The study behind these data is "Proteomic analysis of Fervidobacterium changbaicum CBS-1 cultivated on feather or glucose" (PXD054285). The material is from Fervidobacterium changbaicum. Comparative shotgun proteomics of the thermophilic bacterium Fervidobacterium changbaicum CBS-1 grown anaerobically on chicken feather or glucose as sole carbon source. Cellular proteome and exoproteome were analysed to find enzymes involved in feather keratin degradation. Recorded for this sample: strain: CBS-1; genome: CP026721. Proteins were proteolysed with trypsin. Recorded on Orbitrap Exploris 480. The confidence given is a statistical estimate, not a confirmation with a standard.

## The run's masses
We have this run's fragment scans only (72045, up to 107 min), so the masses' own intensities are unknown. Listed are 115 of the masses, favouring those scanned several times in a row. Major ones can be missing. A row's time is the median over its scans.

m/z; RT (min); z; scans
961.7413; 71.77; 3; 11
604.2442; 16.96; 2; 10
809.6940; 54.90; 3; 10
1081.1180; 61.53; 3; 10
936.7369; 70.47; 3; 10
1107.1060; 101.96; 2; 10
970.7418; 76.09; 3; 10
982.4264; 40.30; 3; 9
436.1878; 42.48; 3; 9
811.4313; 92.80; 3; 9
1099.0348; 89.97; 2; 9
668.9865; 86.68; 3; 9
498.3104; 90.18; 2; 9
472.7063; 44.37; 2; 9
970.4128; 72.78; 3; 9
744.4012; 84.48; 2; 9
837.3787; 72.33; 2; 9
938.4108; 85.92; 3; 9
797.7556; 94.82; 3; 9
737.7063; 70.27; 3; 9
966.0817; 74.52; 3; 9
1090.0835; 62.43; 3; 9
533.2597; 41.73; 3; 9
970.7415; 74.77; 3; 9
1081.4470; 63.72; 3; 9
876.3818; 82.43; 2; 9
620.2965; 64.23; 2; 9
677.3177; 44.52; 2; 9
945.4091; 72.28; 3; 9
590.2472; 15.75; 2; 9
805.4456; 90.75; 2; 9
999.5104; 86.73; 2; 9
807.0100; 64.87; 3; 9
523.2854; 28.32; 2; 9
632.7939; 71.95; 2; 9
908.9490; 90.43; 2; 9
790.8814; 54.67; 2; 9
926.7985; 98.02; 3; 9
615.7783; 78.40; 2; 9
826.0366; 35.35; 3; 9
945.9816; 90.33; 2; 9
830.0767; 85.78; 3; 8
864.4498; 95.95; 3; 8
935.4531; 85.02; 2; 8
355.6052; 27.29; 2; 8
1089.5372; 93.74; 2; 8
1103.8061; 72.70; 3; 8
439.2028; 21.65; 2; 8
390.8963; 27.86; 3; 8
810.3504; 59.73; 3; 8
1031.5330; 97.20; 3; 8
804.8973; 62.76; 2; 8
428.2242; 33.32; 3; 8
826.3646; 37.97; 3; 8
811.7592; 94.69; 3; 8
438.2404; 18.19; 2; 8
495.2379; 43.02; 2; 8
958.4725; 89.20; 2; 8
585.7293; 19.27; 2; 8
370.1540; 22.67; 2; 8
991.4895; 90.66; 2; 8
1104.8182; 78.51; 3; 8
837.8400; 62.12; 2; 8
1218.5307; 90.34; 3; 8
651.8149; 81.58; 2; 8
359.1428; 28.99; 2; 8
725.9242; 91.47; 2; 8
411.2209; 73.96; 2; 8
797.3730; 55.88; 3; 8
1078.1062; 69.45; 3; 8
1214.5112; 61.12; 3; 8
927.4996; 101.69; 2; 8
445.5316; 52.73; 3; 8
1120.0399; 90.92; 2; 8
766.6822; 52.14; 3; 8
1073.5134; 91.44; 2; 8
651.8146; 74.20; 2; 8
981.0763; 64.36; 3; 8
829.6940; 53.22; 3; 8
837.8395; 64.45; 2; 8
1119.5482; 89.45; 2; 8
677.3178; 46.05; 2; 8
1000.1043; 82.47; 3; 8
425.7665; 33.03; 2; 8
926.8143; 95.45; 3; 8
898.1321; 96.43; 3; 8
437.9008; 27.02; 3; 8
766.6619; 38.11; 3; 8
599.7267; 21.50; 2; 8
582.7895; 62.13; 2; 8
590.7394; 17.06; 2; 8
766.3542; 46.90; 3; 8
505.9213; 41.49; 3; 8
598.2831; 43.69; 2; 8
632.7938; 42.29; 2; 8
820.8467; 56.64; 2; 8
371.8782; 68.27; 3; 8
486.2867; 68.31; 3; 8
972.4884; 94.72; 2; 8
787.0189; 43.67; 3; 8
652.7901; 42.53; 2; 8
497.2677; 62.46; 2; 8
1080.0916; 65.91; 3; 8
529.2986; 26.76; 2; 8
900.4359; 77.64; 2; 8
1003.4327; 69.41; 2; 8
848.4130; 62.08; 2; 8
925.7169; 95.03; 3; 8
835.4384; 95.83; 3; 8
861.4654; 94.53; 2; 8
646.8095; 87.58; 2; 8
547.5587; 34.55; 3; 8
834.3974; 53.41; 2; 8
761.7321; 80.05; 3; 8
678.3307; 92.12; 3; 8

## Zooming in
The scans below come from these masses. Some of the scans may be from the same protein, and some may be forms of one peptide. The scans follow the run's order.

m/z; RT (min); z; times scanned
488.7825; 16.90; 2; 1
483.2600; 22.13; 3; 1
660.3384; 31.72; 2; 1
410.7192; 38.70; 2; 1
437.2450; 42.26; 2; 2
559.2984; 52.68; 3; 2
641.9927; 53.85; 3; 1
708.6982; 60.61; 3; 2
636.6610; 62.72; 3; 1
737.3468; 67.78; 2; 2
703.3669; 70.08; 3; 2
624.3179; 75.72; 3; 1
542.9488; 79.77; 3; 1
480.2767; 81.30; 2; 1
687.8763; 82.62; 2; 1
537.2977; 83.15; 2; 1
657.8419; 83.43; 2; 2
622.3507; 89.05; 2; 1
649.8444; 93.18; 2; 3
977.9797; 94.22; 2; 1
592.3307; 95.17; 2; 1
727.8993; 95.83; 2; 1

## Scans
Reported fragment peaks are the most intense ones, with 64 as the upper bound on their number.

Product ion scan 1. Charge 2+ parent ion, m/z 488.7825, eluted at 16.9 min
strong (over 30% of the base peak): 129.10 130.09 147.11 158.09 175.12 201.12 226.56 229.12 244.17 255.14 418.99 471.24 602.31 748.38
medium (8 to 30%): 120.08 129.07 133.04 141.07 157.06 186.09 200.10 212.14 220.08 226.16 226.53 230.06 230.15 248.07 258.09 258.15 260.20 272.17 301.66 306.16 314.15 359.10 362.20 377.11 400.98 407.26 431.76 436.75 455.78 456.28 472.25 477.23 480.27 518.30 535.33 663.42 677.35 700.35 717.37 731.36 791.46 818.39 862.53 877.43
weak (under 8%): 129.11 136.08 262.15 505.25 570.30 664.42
What each peak is: 120.08 -> imm. F, 129.10 -> y1-H2O, 130.09 -> y1-NH3, 147.11 -> y1, 158.09 -> a2, 186.09 -> b2, 260.20 -> y2, 314.15 -> b3, 407.26 -> y3, 431.76 -> y7 2+, 480.27 -> prec-NH3 2+, 518.30 -> y4-NH3, 535.33 -> y4, 570.30 -> b5, 663.42 -> y5, 700.35 -> b6-NH3, 717.37 -> b6, 791.46 -> y6, 862.53 -> y7
Plausible peptides:
1. NAQKQFLK: 99%
Source protein: Glutamate dehydrogenase (CBS1_04315, A0ABX5QRC7)

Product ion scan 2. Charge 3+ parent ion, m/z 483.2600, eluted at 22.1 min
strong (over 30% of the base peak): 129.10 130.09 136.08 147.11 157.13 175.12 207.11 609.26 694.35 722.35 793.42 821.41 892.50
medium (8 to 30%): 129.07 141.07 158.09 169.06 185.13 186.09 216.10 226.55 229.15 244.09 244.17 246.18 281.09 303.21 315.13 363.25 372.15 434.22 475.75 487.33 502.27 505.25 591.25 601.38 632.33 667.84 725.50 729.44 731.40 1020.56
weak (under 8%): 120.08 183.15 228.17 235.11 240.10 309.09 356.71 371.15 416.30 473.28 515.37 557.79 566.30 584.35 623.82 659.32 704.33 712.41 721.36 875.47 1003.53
What each peak is: 129.10 -> y1-H2O, 130.09 -> y1-NH3, 136.08 -> imm. Y, 147.11 -> y1, 157.13 -> a2, 185.13 -> b2, 303.21 -> y2, 315.13 -> internal ANE, 356.71 -> y6-NH3 2+, 372.15 -> internal NEQ, 416.30 -> y3, 487.33 -> y4, 502.27 -> y8-NH3 2+, 566.30 -> y9-H2O 2+, 584.35 -> y5-NH3, 601.38 -> y5, 623.82 -> y10-NH3 2+, 632.33 -> y10 2+, 659.32 -> y11-NH3 2+, 667.84 -> y11 2+, 712.41 -> y6-NH3, 729.44 -> y6, 875.47 -> y7-NH3, 892.50 -> y7, 1003.53 -> y8-NH3, 1020.56 -> y8
Plausible peptides:
1. IANEQYQNAIRK: 99%
Source protein: ABC transporter substrate-binding protein (CBS1_01965, A0ABX5QQA2)

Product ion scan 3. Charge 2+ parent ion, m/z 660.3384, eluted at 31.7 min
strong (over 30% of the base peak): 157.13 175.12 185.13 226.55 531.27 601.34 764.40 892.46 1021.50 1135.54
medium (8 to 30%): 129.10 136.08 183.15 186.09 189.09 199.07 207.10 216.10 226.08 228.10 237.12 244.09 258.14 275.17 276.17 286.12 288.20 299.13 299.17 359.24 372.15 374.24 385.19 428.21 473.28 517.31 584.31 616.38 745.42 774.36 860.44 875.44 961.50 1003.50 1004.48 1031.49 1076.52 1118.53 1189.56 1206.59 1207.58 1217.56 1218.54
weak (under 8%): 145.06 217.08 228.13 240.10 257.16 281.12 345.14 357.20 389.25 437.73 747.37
Relative to scan 2, this peptide measures about 128.10 Da lighter. Shared peaks include that scan's b2. Moved by the same mass: scan 2's y2 to 175.12 (y1 here), y3 to 288.20 (y2 here), y4 to 359.24 (y3 here), y5 to 473.28 (y4 here), y6 to 601.34 (y5 here).
What each peak is: 136.08 -> imm. Y, 157.13 -> a2, 175.12 -> y1, 185.13 -> b2, 186.09 -> internal AN, 216.10 -> internal NE-CO, 226.08 -> internal NE-H2O, 244.09 -> internal NE, 288.20 -> y2, 299.17 -> b3, 359.24 -> y3, 372.15 -> internal NEQ, 428.21 -> b4, 473.28 -> y4, 584.31 -> y5-NH3, 601.34 -> y5, 747.37 -> y6-NH3, 764.40 -> y6, 875.44 -> y7-NH3, 892.46 -> y7, 1003.50 -> y8-H2O, 1004.48 -> y8-NH3, 1021.50 -> y8, 1118.53 -> y9-NH3, 1135.54 -> y9, 1189.56 -> y10-NH3, 1206.59 -> y10
Plausible peptides:
1. IANEQYQNAIR: 99%
Source protein: ABC transporter substrate-binding protein (CBS1_01965, A0ABX5QQA2)
Probable second peptide in the scan: SGTDTDEVQLTR (2+, m/z 661.31): 145.06 -> b2, 276.17 -> y2, 517.31 -> y4, 616.38 -> y5, 745.42 -> y6, 860.44 -> y7, 961.50 -> y8, 1076.52 -> y9

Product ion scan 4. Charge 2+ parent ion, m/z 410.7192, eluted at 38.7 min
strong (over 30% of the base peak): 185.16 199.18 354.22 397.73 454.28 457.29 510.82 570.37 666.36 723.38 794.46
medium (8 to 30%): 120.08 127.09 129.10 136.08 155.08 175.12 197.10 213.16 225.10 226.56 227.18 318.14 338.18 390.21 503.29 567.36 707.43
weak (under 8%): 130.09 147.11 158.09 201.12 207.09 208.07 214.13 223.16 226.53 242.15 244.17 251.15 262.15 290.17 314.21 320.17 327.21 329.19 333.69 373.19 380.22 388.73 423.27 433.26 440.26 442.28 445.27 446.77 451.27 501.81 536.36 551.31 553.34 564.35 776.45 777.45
What each peak is: 127.09 -> a2, 136.08 -> imm. Y, 155.08 -> b2, 158.09 -> y1-NH3, 175.12 -> y1, 262.15 -> y2, 318.14 -> b3, 373.19 -> y3-NH3, 390.21 -> y3, 503.29 -> y4, 666.36 -> y5, 723.38 -> y6
Plausible peptides:
1. PGYIQSR: 99%
Source protein: ABC transporter substrate-binding protein (CBS1_01965, A0ABX5QQA2)

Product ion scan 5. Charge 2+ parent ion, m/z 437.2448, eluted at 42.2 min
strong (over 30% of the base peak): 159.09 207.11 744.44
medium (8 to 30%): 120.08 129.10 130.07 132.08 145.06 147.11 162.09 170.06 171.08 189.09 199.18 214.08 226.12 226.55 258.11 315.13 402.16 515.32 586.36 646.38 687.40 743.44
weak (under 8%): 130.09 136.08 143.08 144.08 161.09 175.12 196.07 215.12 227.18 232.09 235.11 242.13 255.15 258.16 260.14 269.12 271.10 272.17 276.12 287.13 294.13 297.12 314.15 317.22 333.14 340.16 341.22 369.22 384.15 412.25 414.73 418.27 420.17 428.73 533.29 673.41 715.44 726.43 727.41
What each peak is: 129.10 -> y1-H2O, 130.09 -> y1-NH3, 147.11 -> y1, 159.09 -> imm. W, 258.16 -> y5 2+, 260.14 -> a2, 317.22 -> y3, 369.22 -> internal PTGI, 418.27 -> y4, 428.73 -> prec-NH3 2+, 515.32 -> y5, 586.36 -> y6, 687.40 -> y7
Plausible peptides:
1. WTAPTGIK: 99%
Source protein: ABC transporter substrate-binding protein (CBS1_01965, A0ABX5QQA2)

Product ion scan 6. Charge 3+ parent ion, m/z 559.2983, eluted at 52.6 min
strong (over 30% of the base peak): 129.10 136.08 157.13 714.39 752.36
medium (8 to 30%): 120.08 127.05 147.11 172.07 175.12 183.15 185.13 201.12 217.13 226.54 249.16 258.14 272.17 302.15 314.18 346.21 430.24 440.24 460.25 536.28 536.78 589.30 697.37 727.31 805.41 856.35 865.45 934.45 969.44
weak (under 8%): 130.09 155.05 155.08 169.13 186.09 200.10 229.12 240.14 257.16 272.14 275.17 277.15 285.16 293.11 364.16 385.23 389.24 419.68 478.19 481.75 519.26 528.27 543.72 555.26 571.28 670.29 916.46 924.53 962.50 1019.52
What each peak is: 120.08 -> imm. F, 129.10 -> y1-H2O, 130.09 -> y1-NH3, 136.08 -> imm. Y, 147.11 -> y1, 155.05 -> b2-NH3, 155.08 -> internal GP, 172.07 -> b2, 186.09 -> internal NA, 200.10 -> internal AQ, 249.16 -> internal LY-CO, 257.16 -> a3, 258.14 -> y2-NH3, 275.17 -> y2, 277.15 -> internal LY, 285.16 -> b3, 293.11 -> internal YE, 302.15 -> internal PFG, 346.21 -> y3, 430.24 -> internal KPFG, 460.25 -> y4, 478.19 -> internal YENA, 481.75 -> y8 2+, 571.28 -> y5-H2O, 589.30 -> y5, 697.37 -> b7-NH3, 714.39 -> b7, 752.36 -> y6, 865.45 -> y7, 924.53 -> b9, 962.50 -> y8, 1019.52 -> y9
Plausible peptides:
1. GNLKPFGPLYENAQK: 50%
2. GNLKPFGPIYENAQK: 50%
The I/L forms fit the peaks equally well.
Source protein: Glutamate dehydrogenase (CBS1_04315, A0ABX5QRC7)

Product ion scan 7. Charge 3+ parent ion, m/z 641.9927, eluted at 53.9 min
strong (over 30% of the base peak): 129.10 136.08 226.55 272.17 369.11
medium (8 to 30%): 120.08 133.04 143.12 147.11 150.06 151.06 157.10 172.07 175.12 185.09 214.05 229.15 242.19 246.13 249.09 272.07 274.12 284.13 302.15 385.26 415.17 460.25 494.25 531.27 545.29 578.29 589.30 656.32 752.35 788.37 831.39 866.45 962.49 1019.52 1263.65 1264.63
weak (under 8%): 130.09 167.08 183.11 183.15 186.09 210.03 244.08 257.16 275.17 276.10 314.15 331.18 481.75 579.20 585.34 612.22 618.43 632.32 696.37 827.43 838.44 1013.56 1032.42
What each peak is: 120.08 -> imm. F, 129.10 -> y1-H2O, 130.09 -> y1-NH3, 136.08 -> imm. Y, 147.11 -> y1, 185.09 -> b2-CH4SO, 249.09 -> b2, 257.16 -> y2-H2O, 275.17 -> y2, 302.15 -> internal PFG, 460.25 -> y4, 481.75 -> b9 2+, 578.29 -> b11-NH3 2+, 589.30 -> y5, 632.32 -> y11 2+, 696.37 -> y12 2+, 752.35 -> y6, 838.44 -> y15 2+, 962.49 -> b9, 1019.52 -> y9, 1263.65 -> y11
Plausible peptides:
1. TM[Oxidation]GNLKPFGPLYENAQK: 50%
2. TM[Oxidation]GNLKPFGPIYENAQK: 50%
The I/L forms fit the peaks equally well.
Source protein: Glutamate dehydrogenase (CBS1_04315, A0ABX5QRC7)

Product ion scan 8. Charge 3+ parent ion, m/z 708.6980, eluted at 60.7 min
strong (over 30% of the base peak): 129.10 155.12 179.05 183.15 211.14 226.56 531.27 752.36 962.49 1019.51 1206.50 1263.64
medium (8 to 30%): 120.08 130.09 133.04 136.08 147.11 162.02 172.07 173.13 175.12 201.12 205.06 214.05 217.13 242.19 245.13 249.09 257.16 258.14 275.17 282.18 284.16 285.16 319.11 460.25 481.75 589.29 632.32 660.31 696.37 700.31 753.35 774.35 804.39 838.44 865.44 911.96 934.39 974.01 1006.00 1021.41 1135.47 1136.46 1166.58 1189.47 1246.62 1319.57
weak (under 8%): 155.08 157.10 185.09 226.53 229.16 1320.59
What each peak is: 120.08 -> imm. F, 129.10 -> y1-H2O, 130.09 -> y1-NH3, 136.08 -> imm. Y, 147.11 -> y1, 155.08 -> internal GP, 172.07 -> internal GN, 173.13 -> a2, 183.15 -> internal PL-CO, 201.12 -> b2, 205.06 -> internal M[Oxidation]G, 211.14 -> internal PL, 217.13 -> internal PF-CO, 242.19 -> internal LK, 245.13 -> internal PF, 249.09 -> internal TM[Oxidation], 257.16 -> y2-H2O, 258.14 -> y2-NH3, 275.17 -> y2, 284.16 -> b3-H2O, 285.16 -> internal GNL, 319.11 -> internal M[Oxidation]GN, 460.25 -> y4, 481.75 -> y8 2+, 589.29 -> y5, 632.32 -> y11 2+, 696.37 -> y12 2+, 752.36 -> y6, 838.44 -> y15 2+, 865.44 -> y7, 911.96 -> y16 2+, 962.49 -> y8, 974.01 -> y18-CH4SO 2+, 1006.00 -> y18 2+, 1019.51 -> y9, 1166.58 -> y10, 1246.62 -> y11-NH3, 1263.64 -> y11
Plausible peptides:
1. LSTM[Oxidation]GNLKPFGPLYENAQK: 90%
2. LSTM[Oxidation]GNLKPFGPIYENAQK: 10%
The I/L forms fit the peaks equally well.
Source protein: Glutamate dehydrogenase (CBS1_04315, A0ABX5QRC7)

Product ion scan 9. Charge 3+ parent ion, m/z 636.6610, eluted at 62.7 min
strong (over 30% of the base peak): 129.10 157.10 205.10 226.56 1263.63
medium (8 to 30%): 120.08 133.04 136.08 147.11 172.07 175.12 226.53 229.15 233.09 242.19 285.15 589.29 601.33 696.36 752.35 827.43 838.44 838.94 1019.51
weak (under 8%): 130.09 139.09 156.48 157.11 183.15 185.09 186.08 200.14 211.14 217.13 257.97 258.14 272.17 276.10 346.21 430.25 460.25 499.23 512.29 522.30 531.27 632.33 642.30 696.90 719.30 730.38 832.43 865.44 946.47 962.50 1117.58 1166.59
What each peak is: 120.08 -> imm. F, 129.10 -> y1-H2O, 130.09 -> y1-NH3, 136.08 -> imm. Y, 147.11 -> y1, 205.10 -> a2, 233.09 -> b2, 258.14 -> y2-NH3, 285.15 -> internal GNL, 346.21 -> y3, 460.25 -> y4, 499.23 -> b5-H2O, 512.29 -> internal PFGPL, 589.29 -> y5, 632.33 -> y11 2+, 696.36 -> y12 2+, 752.35 -> y6, 838.44 -> y15 2+, 838.94 -> y15 2+ iso1, 865.44 -> y7, 946.47 -> b9, 962.50 -> y8, 1019.51 -> y9, 1166.59 -> y10, 1263.63 -> y11
Plausible peptides:
1. TMGNLKPFGPLYENAQK: 50%
2. TMGNLKPFGPIYENAQK: 50%
The I/L forms fit the peaks equally well.
Source protein: Glutamate dehydrogenase (CBS1_04315, A0ABX5QRC7)

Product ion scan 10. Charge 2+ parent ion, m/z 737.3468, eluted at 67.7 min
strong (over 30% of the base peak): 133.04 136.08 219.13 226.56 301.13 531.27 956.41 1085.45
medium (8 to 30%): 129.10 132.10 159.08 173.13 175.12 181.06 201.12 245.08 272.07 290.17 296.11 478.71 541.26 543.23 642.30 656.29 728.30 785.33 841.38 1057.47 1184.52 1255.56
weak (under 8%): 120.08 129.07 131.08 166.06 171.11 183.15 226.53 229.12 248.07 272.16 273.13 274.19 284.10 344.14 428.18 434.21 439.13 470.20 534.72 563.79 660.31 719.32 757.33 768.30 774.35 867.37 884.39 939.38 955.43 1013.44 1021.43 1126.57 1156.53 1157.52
What each peak is: 131.08 -> internal AS-CO, 132.10 -> y1, 136.08 -> imm. Y, 159.08 -> internal AS, 171.11 -> internal VA, 201.12 -> y2-H2O, 219.13 -> y2, 229.12 -> internal LD, 245.08 -> internal DE, 272.16 -> y3-H2O, 273.13 -> a2, 290.17 -> y3, 301.13 -> b2, 344.14 -> internal DEV, 428.18 -> internal PDTN, 470.20 -> b8-NH3 2+, 478.71 -> b8 2+, 534.72 -> b9-NH3 2+, 541.26 -> internal PDTNL, 543.23 -> b9 2+, 656.29 -> internal PDTNLD, 728.30 -> b6, 841.38 -> b7, 939.38 -> b8-NH3, 956.41 -> b8, 1085.45 -> b9, 1156.53 -> y11-NH3, 1184.52 -> b10, 1255.56 -> b11
Plausible peptides:
1. YHPDTNLDEVASL: 99%
Source protein: Glutamate dehydrogenase (CBS1_04315, A0ABX5QRC7)

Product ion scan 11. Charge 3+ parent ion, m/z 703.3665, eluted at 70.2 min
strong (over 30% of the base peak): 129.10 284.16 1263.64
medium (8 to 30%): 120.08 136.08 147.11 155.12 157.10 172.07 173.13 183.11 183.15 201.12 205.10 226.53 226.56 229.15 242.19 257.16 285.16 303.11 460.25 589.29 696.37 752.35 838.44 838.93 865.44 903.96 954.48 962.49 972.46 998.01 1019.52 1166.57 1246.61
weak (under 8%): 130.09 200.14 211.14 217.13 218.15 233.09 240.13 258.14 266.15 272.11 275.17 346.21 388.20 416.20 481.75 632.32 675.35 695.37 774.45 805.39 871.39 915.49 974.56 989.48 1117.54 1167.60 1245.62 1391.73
Compared with scan 8, this peptide measures about 15.99 Da lighter. Recurring here: scan 8's y8, y8 2+, y9, y10, y11, y11 2+, y12 2+ and y15 2+. Shifted by that mass, divided by the ion's charge: that scan's y16 2+ to 903.96, y18 2+ to 998.01.
What each peak is: 120.08 -> imm. F, 129.10 -> y1-H2O, 130.09 -> y1-NH3, 136.08 -> imm. Y, 147.11 -> y1, 172.07 -> internal GN, 173.13 -> a2, 183.11 -> b2-H2O, 183.15 -> internal PL-CO, 201.12 -> b2, 205.10 -> internal TM-CO, 211.14 -> internal PL, 233.09 -> internal TM, 242.19 -> internal LK, 257.16 -> y2-H2O, 258.14 -> y2-NH3, 275.17 -> y2, 284.16 -> b3-H2O, 285.16 -> internal GNL, 303.11 -> internal MGN, 346.21 -> y3, 416.20 -> internal MGNL, 460.25 -> y4, 481.75 -> y8 2+, 589.29 -> y5, 632.32 -> y11 2+, 675.35 -> internal PFGPLY, 696.37 -> y12 2+, 752.35 -> y6, 838.44 -> y15 2+, 865.44 -> y7, 903.96 -> y16 2+, 954.48 -> y17 2+, 962.49 -> y8, 989.48 -> y18-NH3 2+, 998.01 -> y18 2+, 1019.52 -> y9, 1166.57 -> y10, 1245.62 -> y11-H2O, 1246.61 -> y11-NH3, 1263.64 -> y11, 1391.73 -> y12
Plausible peptides:
1. LSTMGNLKPFGPLYENAQK: 90%
2. LSTMGNLKPFGPIYENAQK: 10%
The I/L forms fit the peaks equally well.
Source protein: Glutamate dehydrogenase (CBS1_04315, A0ABX5QRC7)

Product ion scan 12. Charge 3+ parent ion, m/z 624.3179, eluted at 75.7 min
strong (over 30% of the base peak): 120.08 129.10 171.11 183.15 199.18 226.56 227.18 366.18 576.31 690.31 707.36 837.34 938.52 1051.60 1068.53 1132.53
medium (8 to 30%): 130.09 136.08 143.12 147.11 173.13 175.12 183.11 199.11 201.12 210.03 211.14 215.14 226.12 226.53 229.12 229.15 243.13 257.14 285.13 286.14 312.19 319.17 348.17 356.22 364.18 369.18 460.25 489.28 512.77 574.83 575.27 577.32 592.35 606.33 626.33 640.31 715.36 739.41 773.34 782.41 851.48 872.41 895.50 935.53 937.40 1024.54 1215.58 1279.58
What each peak is: 120.08 -> imm. F, 199.18 -> a2, 227.18 -> b2, 229.12 -> y2-H2O, 348.17 -> internal EVH-H2O, 356.22 -> b3, 366.18 -> internal EVH, 460.25 -> y4, 575.27 -> y5, 592.35 -> b5, 640.31 -> y11 2+, 690.31 -> y6, 739.41 -> b6, 773.34 -> y7-CH4SO, 837.34 -> y7, 872.41 -> y8-CH4SO, 935.53 -> b8, 1068.53 -> y10-CH4SO, 1132.53 -> y10, 1279.58 -> y11
Plausible peptides:
1. ILEVHFPVVM[Oxidation]DDGRVE: 99%
Source protein: Glutamate dehydrogenase (CBS1_04315, A0ABX5QRC7)

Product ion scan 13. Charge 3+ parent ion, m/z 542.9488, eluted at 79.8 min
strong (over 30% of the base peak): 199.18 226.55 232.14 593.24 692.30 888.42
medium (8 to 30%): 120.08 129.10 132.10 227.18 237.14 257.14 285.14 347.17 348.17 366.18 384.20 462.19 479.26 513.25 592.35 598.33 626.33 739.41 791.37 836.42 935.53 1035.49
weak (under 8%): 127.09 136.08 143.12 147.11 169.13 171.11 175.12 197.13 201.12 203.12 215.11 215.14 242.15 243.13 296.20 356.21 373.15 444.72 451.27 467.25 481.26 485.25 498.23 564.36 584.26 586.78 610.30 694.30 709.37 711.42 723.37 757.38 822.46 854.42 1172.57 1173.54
Against scan 12, this peptide measures about 244.11 Da lighter. Recurring here: scan 12's b2, b3, b5, b6 and b8. Shifted by that mass: scan 12's y7 to 593.24 (y5 here), y10 to 888.42 (y8 here), y11 to 1035.49 (y9 here).
What each peak is: 120.08 -> imm. F, 169.13 -> internal PV-CO, 175.12 -> y1, 197.13 -> internal PV, 199.18 -> a2, 215.11 -> y2-NH3, 215.14 -> internal LE-CO, 227.18 -> b2, 232.14 -> y2, 237.14 -> internal VH, 243.13 -> internal LE, 257.14 -> internal HF-CO, 285.14 -> internal HF, 296.20 -> internal PVV, 347.17 -> y3, 348.17 -> internal EVH-H2O, 356.21 -> b3, 366.18 -> internal EVH, 384.20 -> internal VHF, 444.72 -> y8 2+, 462.19 -> y4, 479.26 -> internal LEVH, 481.26 -> internal VHFP, 513.25 -> internal EVHF, 586.78 -> y10 2+, 592.35 -> b5, 593.24 -> y5, 692.30 -> y6, 711.42 -> a6, 739.41 -> b6, 757.38 -> y13 2+, 791.37 -> y7, 888.42 -> y8, 935.53 -> b8, 1035.49 -> y9, 1172.57 -> y10
Plausible peptides:
1. ILEVHFPVVMDDGR: 99%
Source protein: Glutamate dehydrogenase (CBS1_04315, A0ABX5QRC7)

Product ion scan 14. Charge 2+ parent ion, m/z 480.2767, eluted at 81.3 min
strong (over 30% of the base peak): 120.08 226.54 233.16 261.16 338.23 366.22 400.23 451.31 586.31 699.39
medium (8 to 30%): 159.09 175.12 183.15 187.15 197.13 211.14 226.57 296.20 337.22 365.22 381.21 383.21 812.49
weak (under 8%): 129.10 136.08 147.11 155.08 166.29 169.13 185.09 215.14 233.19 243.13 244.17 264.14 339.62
What each peak is: 120.08 -> imm. F, 159.09 -> imm. W, 175.12 -> y1, 233.16 -> a2, 261.16 -> b2, 383.21 -> y3-NH3, 400.23 -> y3, 586.31 -> y4, 699.39 -> y5
Plausible peptides:
1. FLLWPQR: 99%
Source protein: Glutamate dehydrogenase (CBS1_04315, A0ABX5QRC7)

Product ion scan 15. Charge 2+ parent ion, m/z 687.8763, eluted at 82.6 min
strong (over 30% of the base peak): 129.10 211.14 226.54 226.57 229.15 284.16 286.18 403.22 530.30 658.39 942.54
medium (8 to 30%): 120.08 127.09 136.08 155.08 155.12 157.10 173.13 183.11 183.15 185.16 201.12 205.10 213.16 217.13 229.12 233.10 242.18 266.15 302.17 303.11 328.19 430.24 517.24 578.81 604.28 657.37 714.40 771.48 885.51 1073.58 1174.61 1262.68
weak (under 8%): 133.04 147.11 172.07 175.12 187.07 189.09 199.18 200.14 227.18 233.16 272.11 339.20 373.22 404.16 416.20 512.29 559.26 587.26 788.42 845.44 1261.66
What each peak is: 120.08 -> imm. F, 127.09 -> internal GP-CO, 155.08 -> internal GP, 172.07 -> internal GN, 173.13 -> a2, 183.11 -> b2-H2O, 189.09 -> internal ST, 201.12 -> b2, 205.10 -> internal TM-CO, 211.14 -> y2-H2O, 229.15 -> y2, 233.10 -> internal TM, 242.18 -> internal LK, 284.16 -> b3-H2O, 286.18 -> y3, 302.17 -> b3, 303.11 -> internal MGN, 373.22 -> internal KPF, 404.16 -> internal TMGN, 416.20 -> internal MGNL, 430.24 -> internal KPFG, 530.30 -> y5, 578.81 -> y11-H2O 2+, 587.26 -> b6-NH3, 604.28 -> b6, 658.39 -> y6, 771.48 -> y7, 885.51 -> y8, 942.54 -> y9, 1073.58 -> y10, 1174.61 -> y11, 1261.66 -> y12
Plausible peptides:
1. LSTMGNLKPFGPL: 50%
2. LSTMGNLKPFGPI: 50%
The I/L forms fit the peaks equally well.
Source protein: Glutamate dehydrogenase (CBS1_04315, A0ABX5QRC7)

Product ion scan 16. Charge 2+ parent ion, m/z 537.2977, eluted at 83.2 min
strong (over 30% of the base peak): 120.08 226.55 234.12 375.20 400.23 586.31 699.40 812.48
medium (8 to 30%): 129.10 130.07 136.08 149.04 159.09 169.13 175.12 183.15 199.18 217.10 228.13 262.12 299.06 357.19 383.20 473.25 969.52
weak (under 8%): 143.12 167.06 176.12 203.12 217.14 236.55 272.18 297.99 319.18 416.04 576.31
Compared with scan 14, the neutral mass is about 114.04 Da heavier. The peaks in common include that scan's y1, y3, y4 and y5. Shifted by that mass: scan 14's b2 to 375.20 (b3 here).
What each peak is: 120.08 -> imm. F, 159.09 -> imm. W, 175.12 -> y1, 176.12 -> y1 iso1, 234.12 -> a2, 262.12 -> b2, 357.19 -> b3-H2O, 375.20 -> b3, 383.20 -> y3-NH3, 400.23 -> y3, 586.31 -> y4, 699.40 -> y5, 812.48 -> y6
Plausible peptides:
1. NFLLWPQR: 99%
Source protein: Glutamate dehydrogenase (CBS1_04315, A0ABX5QRC7)

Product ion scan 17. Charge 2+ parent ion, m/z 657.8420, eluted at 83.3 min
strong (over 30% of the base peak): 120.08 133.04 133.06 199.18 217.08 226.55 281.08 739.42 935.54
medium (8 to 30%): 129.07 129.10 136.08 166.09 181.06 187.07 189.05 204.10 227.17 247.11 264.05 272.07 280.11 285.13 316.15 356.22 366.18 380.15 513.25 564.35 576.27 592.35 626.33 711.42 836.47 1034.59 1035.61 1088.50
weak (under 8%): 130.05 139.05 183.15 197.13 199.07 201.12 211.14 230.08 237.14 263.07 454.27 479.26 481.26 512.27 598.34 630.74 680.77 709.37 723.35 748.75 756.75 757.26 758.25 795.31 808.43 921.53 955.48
Relative to scan 12, the neutral mass is about 556.26 Da lighter. The peaks in common include that scan's b2, b3, b5, b6 and b8. Shifted by that mass: that scan's y7 to 281.08 (y2 here), y10 to 576.27 (y5 here).
What each peak is: 120.08 -> imm. F, 197.13 -> internal PV, 199.18 -> a2, 217.08 -> y2-CH4SO, 227.17 -> b2, 237.14 -> internal VH, 247.11 -> internal VM[Oxidation], 263.07 -> y2-H2O, 281.08 -> y2, 285.13 -> internal HF, 316.15 -> y3-CH4SO, 356.22 -> b3, 366.18 -> internal EVH, 380.15 -> y3, 479.26 -> internal LEVH, 481.26 -> internal VHFP, 512.27 -> y5-CH4SO, 513.25 -> internal EVHF, 576.27 -> y5, 592.35 -> b5, 711.42 -> a6, 723.35 -> y6, 739.42 -> b6, 836.47 -> b7, 935.54 -> b8, 1034.59 -> b9, 1088.50 -> y9
Plausible peptides:
1. ILEVHFPVVM[Oxidation]D: 99%
Source protein: Glutamate dehydrogenase (CBS1_04315, A0ABX5QRC7)

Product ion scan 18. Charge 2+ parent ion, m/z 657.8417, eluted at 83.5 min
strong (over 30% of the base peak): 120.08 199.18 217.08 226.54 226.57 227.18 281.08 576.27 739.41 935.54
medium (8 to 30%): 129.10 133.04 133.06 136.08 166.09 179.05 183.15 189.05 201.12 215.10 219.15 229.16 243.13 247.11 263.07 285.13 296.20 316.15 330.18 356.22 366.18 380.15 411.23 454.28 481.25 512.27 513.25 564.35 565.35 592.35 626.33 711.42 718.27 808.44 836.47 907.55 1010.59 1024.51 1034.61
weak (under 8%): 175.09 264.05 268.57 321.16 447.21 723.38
The same precursor as scan 17 and at about the same time. Shared peaks include scan 17's b5, b6, b7, b8, b9, y2, y3 and y5.
What each peak is: 120.08 -> imm. F, 199.18 -> a2, 217.08 -> y2-CH4SO, 227.18 -> b2, 243.13 -> internal LE, 247.11 -> internal VM[Oxidation], 263.07 -> y2-H2O, 281.08 -> y2, 285.13 -> internal HF, 296.20 -> internal PVV, 316.15 -> y3-CH4SO, 356.22 -> b3, 366.18 -> internal EVH, 380.15 -> y3, 481.25 -> internal VHFP, 564.35 -> a5, 576.27 -> y5, 592.35 -> b5, 711.42 -> a6, 739.41 -> b6, 836.47 -> b7, 907.55 -> a8, 935.54 -> b8, 1024.51 -> y9-CH4SO, 1034.61 -> b9
Plausible peptides:
1. ILEVHFPVVM[Oxidation]D: 99%
Source protein: Glutamate dehydrogenase (CBS1_04315, A0ABX5QRC7)

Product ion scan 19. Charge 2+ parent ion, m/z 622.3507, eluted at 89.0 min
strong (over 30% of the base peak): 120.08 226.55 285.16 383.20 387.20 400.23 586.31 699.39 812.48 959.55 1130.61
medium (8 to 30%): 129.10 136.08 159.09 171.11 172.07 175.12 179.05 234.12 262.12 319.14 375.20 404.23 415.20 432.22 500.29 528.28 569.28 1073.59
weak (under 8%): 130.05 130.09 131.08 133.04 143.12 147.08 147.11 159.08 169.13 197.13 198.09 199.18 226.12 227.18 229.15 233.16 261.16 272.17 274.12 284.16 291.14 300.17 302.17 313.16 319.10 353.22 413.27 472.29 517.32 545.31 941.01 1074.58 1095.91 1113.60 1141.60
Compared with scan 16, this peptide measures about 170.11 Da heavier. Recurring here: that scan's y1, y3, y4, y5 and y6. Moved by the same mass: scan 16's b2 to 432.22 (b4 here), b3 to 545.31 (b5 here).
What each peak is: 120.08 -> imm. F, 143.12 -> a2, 159.09 -> imm. W, 171.11 -> b2, 172.07 -> internal GN, 175.12 -> y1, 199.18 -> internal LL-CO, 226.12 -> internal PQ, 227.18 -> internal LL, 233.16 -> internal FL-CO, 234.12 -> internal NF-CO, 261.16 -> internal FL, 262.12 -> internal NF, 272.17 -> internal LW-CO, 285.16 -> b3, 300.17 -> internal LW, 319.14 -> internal GNF, 375.20 -> internal NFL, 383.20 -> y3-NH3, 400.23 -> y3, 404.23 -> a4, 415.20 -> b4-NH3, 432.22 -> b4, 517.32 -> a5, 528.28 -> b5-NH3, 545.31 -> b5, 569.28 -> y4-NH3, 586.31 -> y4, 699.39 -> y5, 812.48 -> y6, 959.55 -> y7, 1073.59 -> y8, 1130.61 -> y9
Plausible peptides:
1. IGNFLLWPQR: 99%
Source protein: Glutamate dehydrogenase (CBS1_04315, A0ABX5QRC7)

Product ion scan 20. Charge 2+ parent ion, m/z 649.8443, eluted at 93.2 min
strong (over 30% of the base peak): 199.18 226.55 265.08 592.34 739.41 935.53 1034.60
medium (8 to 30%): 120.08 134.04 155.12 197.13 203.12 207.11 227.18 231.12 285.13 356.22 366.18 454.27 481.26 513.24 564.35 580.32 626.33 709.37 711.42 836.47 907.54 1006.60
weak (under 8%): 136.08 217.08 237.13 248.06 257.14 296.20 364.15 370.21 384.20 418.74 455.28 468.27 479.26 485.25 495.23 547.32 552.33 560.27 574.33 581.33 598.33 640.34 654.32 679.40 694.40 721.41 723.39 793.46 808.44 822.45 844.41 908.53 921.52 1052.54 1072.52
Against scan 18, the neutral mass is about 15.99 Da lighter. Shared peaks include that scan's b2, b3, b5, b6, b7, b8 and b9. Shifted by that mass: that scan's y2 to 265.08, y3 to 364.15, y5 to 560.27.
What each peak is: 120.08 -> imm. F, 134.04 -> y1, 197.13 -> internal PV, 199.18 -> a2, 203.12 -> internal VM-CO, 227.18 -> b2, 231.12 -> internal VM, 237.13 -> internal VH, 257.14 -> internal HF-CO, 265.08 -> y2, 285.13 -> internal HF, 296.20 -> internal PVV, 356.22 -> b3, 364.15 -> y3, 366.18 -> internal EVH, 370.21 -> b6 2+, 384.20 -> internal VHF, 418.74 -> b7 2+, 455.28 -> b4, 468.27 -> b8 2+, 479.26 -> internal LEVH, 481.26 -> internal VHFP, 513.24 -> internal EVHF, 560.27 -> y5, 564.35 -> a5, 574.33 -> b5-H2O, 592.34 -> b5, 711.42 -> a6, 721.41 -> b6-H2O, 739.41 -> b6, 836.47 -> b7, 844.41 -> y7, 907.54 -> a8, 935.53 -> b8, 1006.60 -> a9, 1034.60 -> b9, 1072.52 -> y9
Plausible peptides:
1. ILEVHFPVVMD: 99%
Source protein: Glutamate dehydrogenase (CBS1_04315, A0ABX5QRC7)

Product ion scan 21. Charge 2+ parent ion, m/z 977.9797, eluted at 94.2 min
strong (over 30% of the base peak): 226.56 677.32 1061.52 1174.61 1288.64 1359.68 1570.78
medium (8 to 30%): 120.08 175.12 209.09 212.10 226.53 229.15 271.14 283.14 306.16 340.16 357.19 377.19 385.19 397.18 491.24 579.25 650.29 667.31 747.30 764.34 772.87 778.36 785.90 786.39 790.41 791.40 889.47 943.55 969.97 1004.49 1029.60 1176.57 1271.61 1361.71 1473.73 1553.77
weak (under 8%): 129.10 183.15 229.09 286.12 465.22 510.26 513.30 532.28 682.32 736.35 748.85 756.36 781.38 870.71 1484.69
What each peak is: 129.10 -> a2, 175.12 -> y1, 212.10 -> internal NP, 229.09 -> internal NN, 271.14 -> b3, 283.14 -> internal PNA, 306.16 -> y2, 357.19 -> a4, 377.19 -> y3, 385.19 -> b4, 397.18 -> internal NPNA, 465.22 -> b5-NH3, 491.24 -> y4, 579.25 -> b6-NH3, 650.29 -> b7-NH3, 667.31 -> b7, 677.32 -> y5, 764.34 -> b8-NH3, 785.90 -> y14 2+, 790.41 -> y6, 889.47 -> y7, 1004.49 -> y8, 1061.52 -> y9, 1174.61 -> y10, 1271.61 -> y11-NH3, 1288.64 -> y11, 1359.68 -> y12, 1473.73 -> y13, 1553.77 -> y14-NH3, 1570.78 -> y14
Plausible peptides:
1. VGNNPNANIGDVIWNAMR: 99%
Source protein: ABC transporter substrate-binding protein (CBS1_01965, A0ABX5QQA2)

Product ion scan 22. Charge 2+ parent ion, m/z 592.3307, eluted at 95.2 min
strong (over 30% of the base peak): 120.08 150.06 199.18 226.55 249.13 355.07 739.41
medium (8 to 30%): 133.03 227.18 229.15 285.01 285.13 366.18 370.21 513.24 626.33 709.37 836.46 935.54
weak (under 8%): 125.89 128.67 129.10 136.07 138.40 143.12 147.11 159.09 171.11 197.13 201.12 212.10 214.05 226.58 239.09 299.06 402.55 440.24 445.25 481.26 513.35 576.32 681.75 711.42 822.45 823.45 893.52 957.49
Against scan 20, this peptide measures about 115.03 Da lighter. Shared peaks include that scan's b2, b6, b6 2+ and b8. Shifted by that mass: scan 20's y2 to 150.06 (y1 here), y3 to 249.13 (y2 here), y5 to 445.25 (y4 here), y9 to 957.49 (y8 here).
What each peak is: 120.08 -> imm. F, 150.06 -> y1, 197.13 -> internal PV, 199.18 -> a2, 227.18 -> b2, 249.13 -> y2, 285.13 -> internal HF, 366.18 -> internal EVH, 370.21 -> b6 2+, 445.25 -> y4, 513.24 -> internal EVHF, 739.41 -> b6, 935.54 -> b8, 957.49 -> y8
Plausible peptides:
1. ILEVHFPVVM: 99%
Source protein: Glutamate dehydrogenase (CBS1_04315, A0ABX5QRC7)

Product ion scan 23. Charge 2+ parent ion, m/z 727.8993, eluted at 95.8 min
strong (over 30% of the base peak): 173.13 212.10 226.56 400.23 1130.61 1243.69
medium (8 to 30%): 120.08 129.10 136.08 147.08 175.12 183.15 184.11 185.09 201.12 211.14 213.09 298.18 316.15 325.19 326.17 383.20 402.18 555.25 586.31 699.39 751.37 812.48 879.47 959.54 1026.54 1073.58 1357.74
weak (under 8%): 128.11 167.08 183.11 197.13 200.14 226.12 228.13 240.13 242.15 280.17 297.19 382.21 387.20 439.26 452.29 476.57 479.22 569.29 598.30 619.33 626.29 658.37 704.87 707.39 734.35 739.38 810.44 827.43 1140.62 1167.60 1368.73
Against scan 19, the neutral mass is about 211.10 Da heavier. Recurring here: scan 19's y1, y3, y4, y5, y6, y7, y8 and y9. Shifted by that mass: that scan's b2 to 382.21 (b4 here).
What each peak is: 120.08 -> imm. F, 175.12 -> y1, 184.11 -> a2, 200.14 -> internal NI-CO, 212.10 -> b2, 226.12 -> internal PQ, 228.13 -> internal NI, 297.19 -> a3, 325.19 -> b3, 382.21 -> b4, 383.20 -> y3-NH3, 400.23 -> y3, 479.22 -> b5-NH3, 586.31 -> y4, 626.29 -> b6-NH3, 699.39 -> y5, 739.38 -> b7-NH3, 812.48 -> y6, 959.54 -> y7, 1073.58 -> y8, 1130.61 -> y9, 1243.69 -> y10, 1357.74 -> y11
Plausible peptides:
1. PNIGNFLLWPQR: 99%
Source protein: Glutamate dehydrogenase (CBS1_04315, A0ABX5QRC7)

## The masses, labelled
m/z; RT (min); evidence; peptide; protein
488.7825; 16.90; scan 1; NAQKQFLK; Glutamate dehydrogenase (A0ABX5QRC7)
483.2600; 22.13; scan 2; IANEQYQNAIRK; ABC transporter substrate-binding protein (A0ABX5QQA2)
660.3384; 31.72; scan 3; IANEQYQNAIR; ABC transporter substrate-binding protein (A0ABX5QQA2)
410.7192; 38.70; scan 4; PGYIQSR; ABC transporter substrate-binding protein (A0ABX5QQA2)
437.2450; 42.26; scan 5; WTAPTGIK; ABC transporter substrate-binding protein (A0ABX5QQA2)
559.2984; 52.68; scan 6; GNLKPFGPLYENAQK (I or L uncertain); Glutamate dehydrogenase (A0ABX5QRC7)
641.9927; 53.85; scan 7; TM[Oxidation]GNLKPFGPLYENAQK (I or L uncertain); Glutamate dehydrogenase (A0ABX5QRC7)
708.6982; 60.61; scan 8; LSTM[Oxidation]GNLKPFGPLYENAQK; Glutamate dehydrogenase (A0ABX5QRC7)
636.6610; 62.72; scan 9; TMGNLKPFGPLYENAQK (I or L uncertain); Glutamate dehydrogenase (A0ABX5QRC7)
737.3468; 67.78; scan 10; YHPDTNLDEVASL; Glutamate dehydrogenase (A0ABX5QRC7)
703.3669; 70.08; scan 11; LSTMGNLKPFGPLYENAQK; Glutamate dehydrogenase (A0ABX5QRC7)
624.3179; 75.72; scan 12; ILEVHFPVVM[Oxidation]DDGRVE; Glutamate dehydrogenase (A0ABX5QRC7)
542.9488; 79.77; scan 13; ILEVHFPVVMDDGR; Glutamate dehydrogenase (A0ABX5QRC7)
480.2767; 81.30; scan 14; FLLWPQR; Glutamate dehydrogenase (A0ABX5QRC7)
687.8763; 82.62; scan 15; LSTMGNLKPFGPL (I or L uncertain); Glutamate dehydrogenase (A0ABX5QRC7)
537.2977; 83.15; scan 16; NFLLWPQR; Glutamate dehydrogenase (A0ABX5QRC7)
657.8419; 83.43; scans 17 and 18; ILEVHFPVVM[Oxidation]D; Glutamate dehydrogenase (A0ABX5QRC7)
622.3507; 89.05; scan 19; IGNFLLWPQR; Glutamate dehydrogenase (A0ABX5QRC7)
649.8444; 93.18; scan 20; ILEVHFPVVMD; Glutamate dehydrogenase (A0ABX5QRC7)
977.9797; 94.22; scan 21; VGNNPNANIGDVIWNAMR; ABC transporter substrate-binding protein (A0ABX5QQA2)
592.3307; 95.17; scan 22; ILEVHFPVVM; Glutamate dehydrogenase (A0ABX5QRC7)
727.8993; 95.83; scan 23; PNIGNFLLWPQR; Glutamate dehydrogenase (A0ABX5QRC7)

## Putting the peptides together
- Scans 1, 6, 7, 8, 9, 10, 11, 12, 13, 14, 15, 16, 17, 18, 19, 20, 22 and 23: 14 peptides of Glutamate dehydrogenase (CBS1_04315, A0ABX5QRC7). These scans cover residues 3-25, 34-61 and 83-95 of its 427 residues.
- Scans 2, 3, 4, 5 and 21: 5 peptides of ABC transporter substrate-binding protein (CBS1_01965, A0ABX5QQA2). These scans cover residues 370-402 and 417-428 of its 434 residues.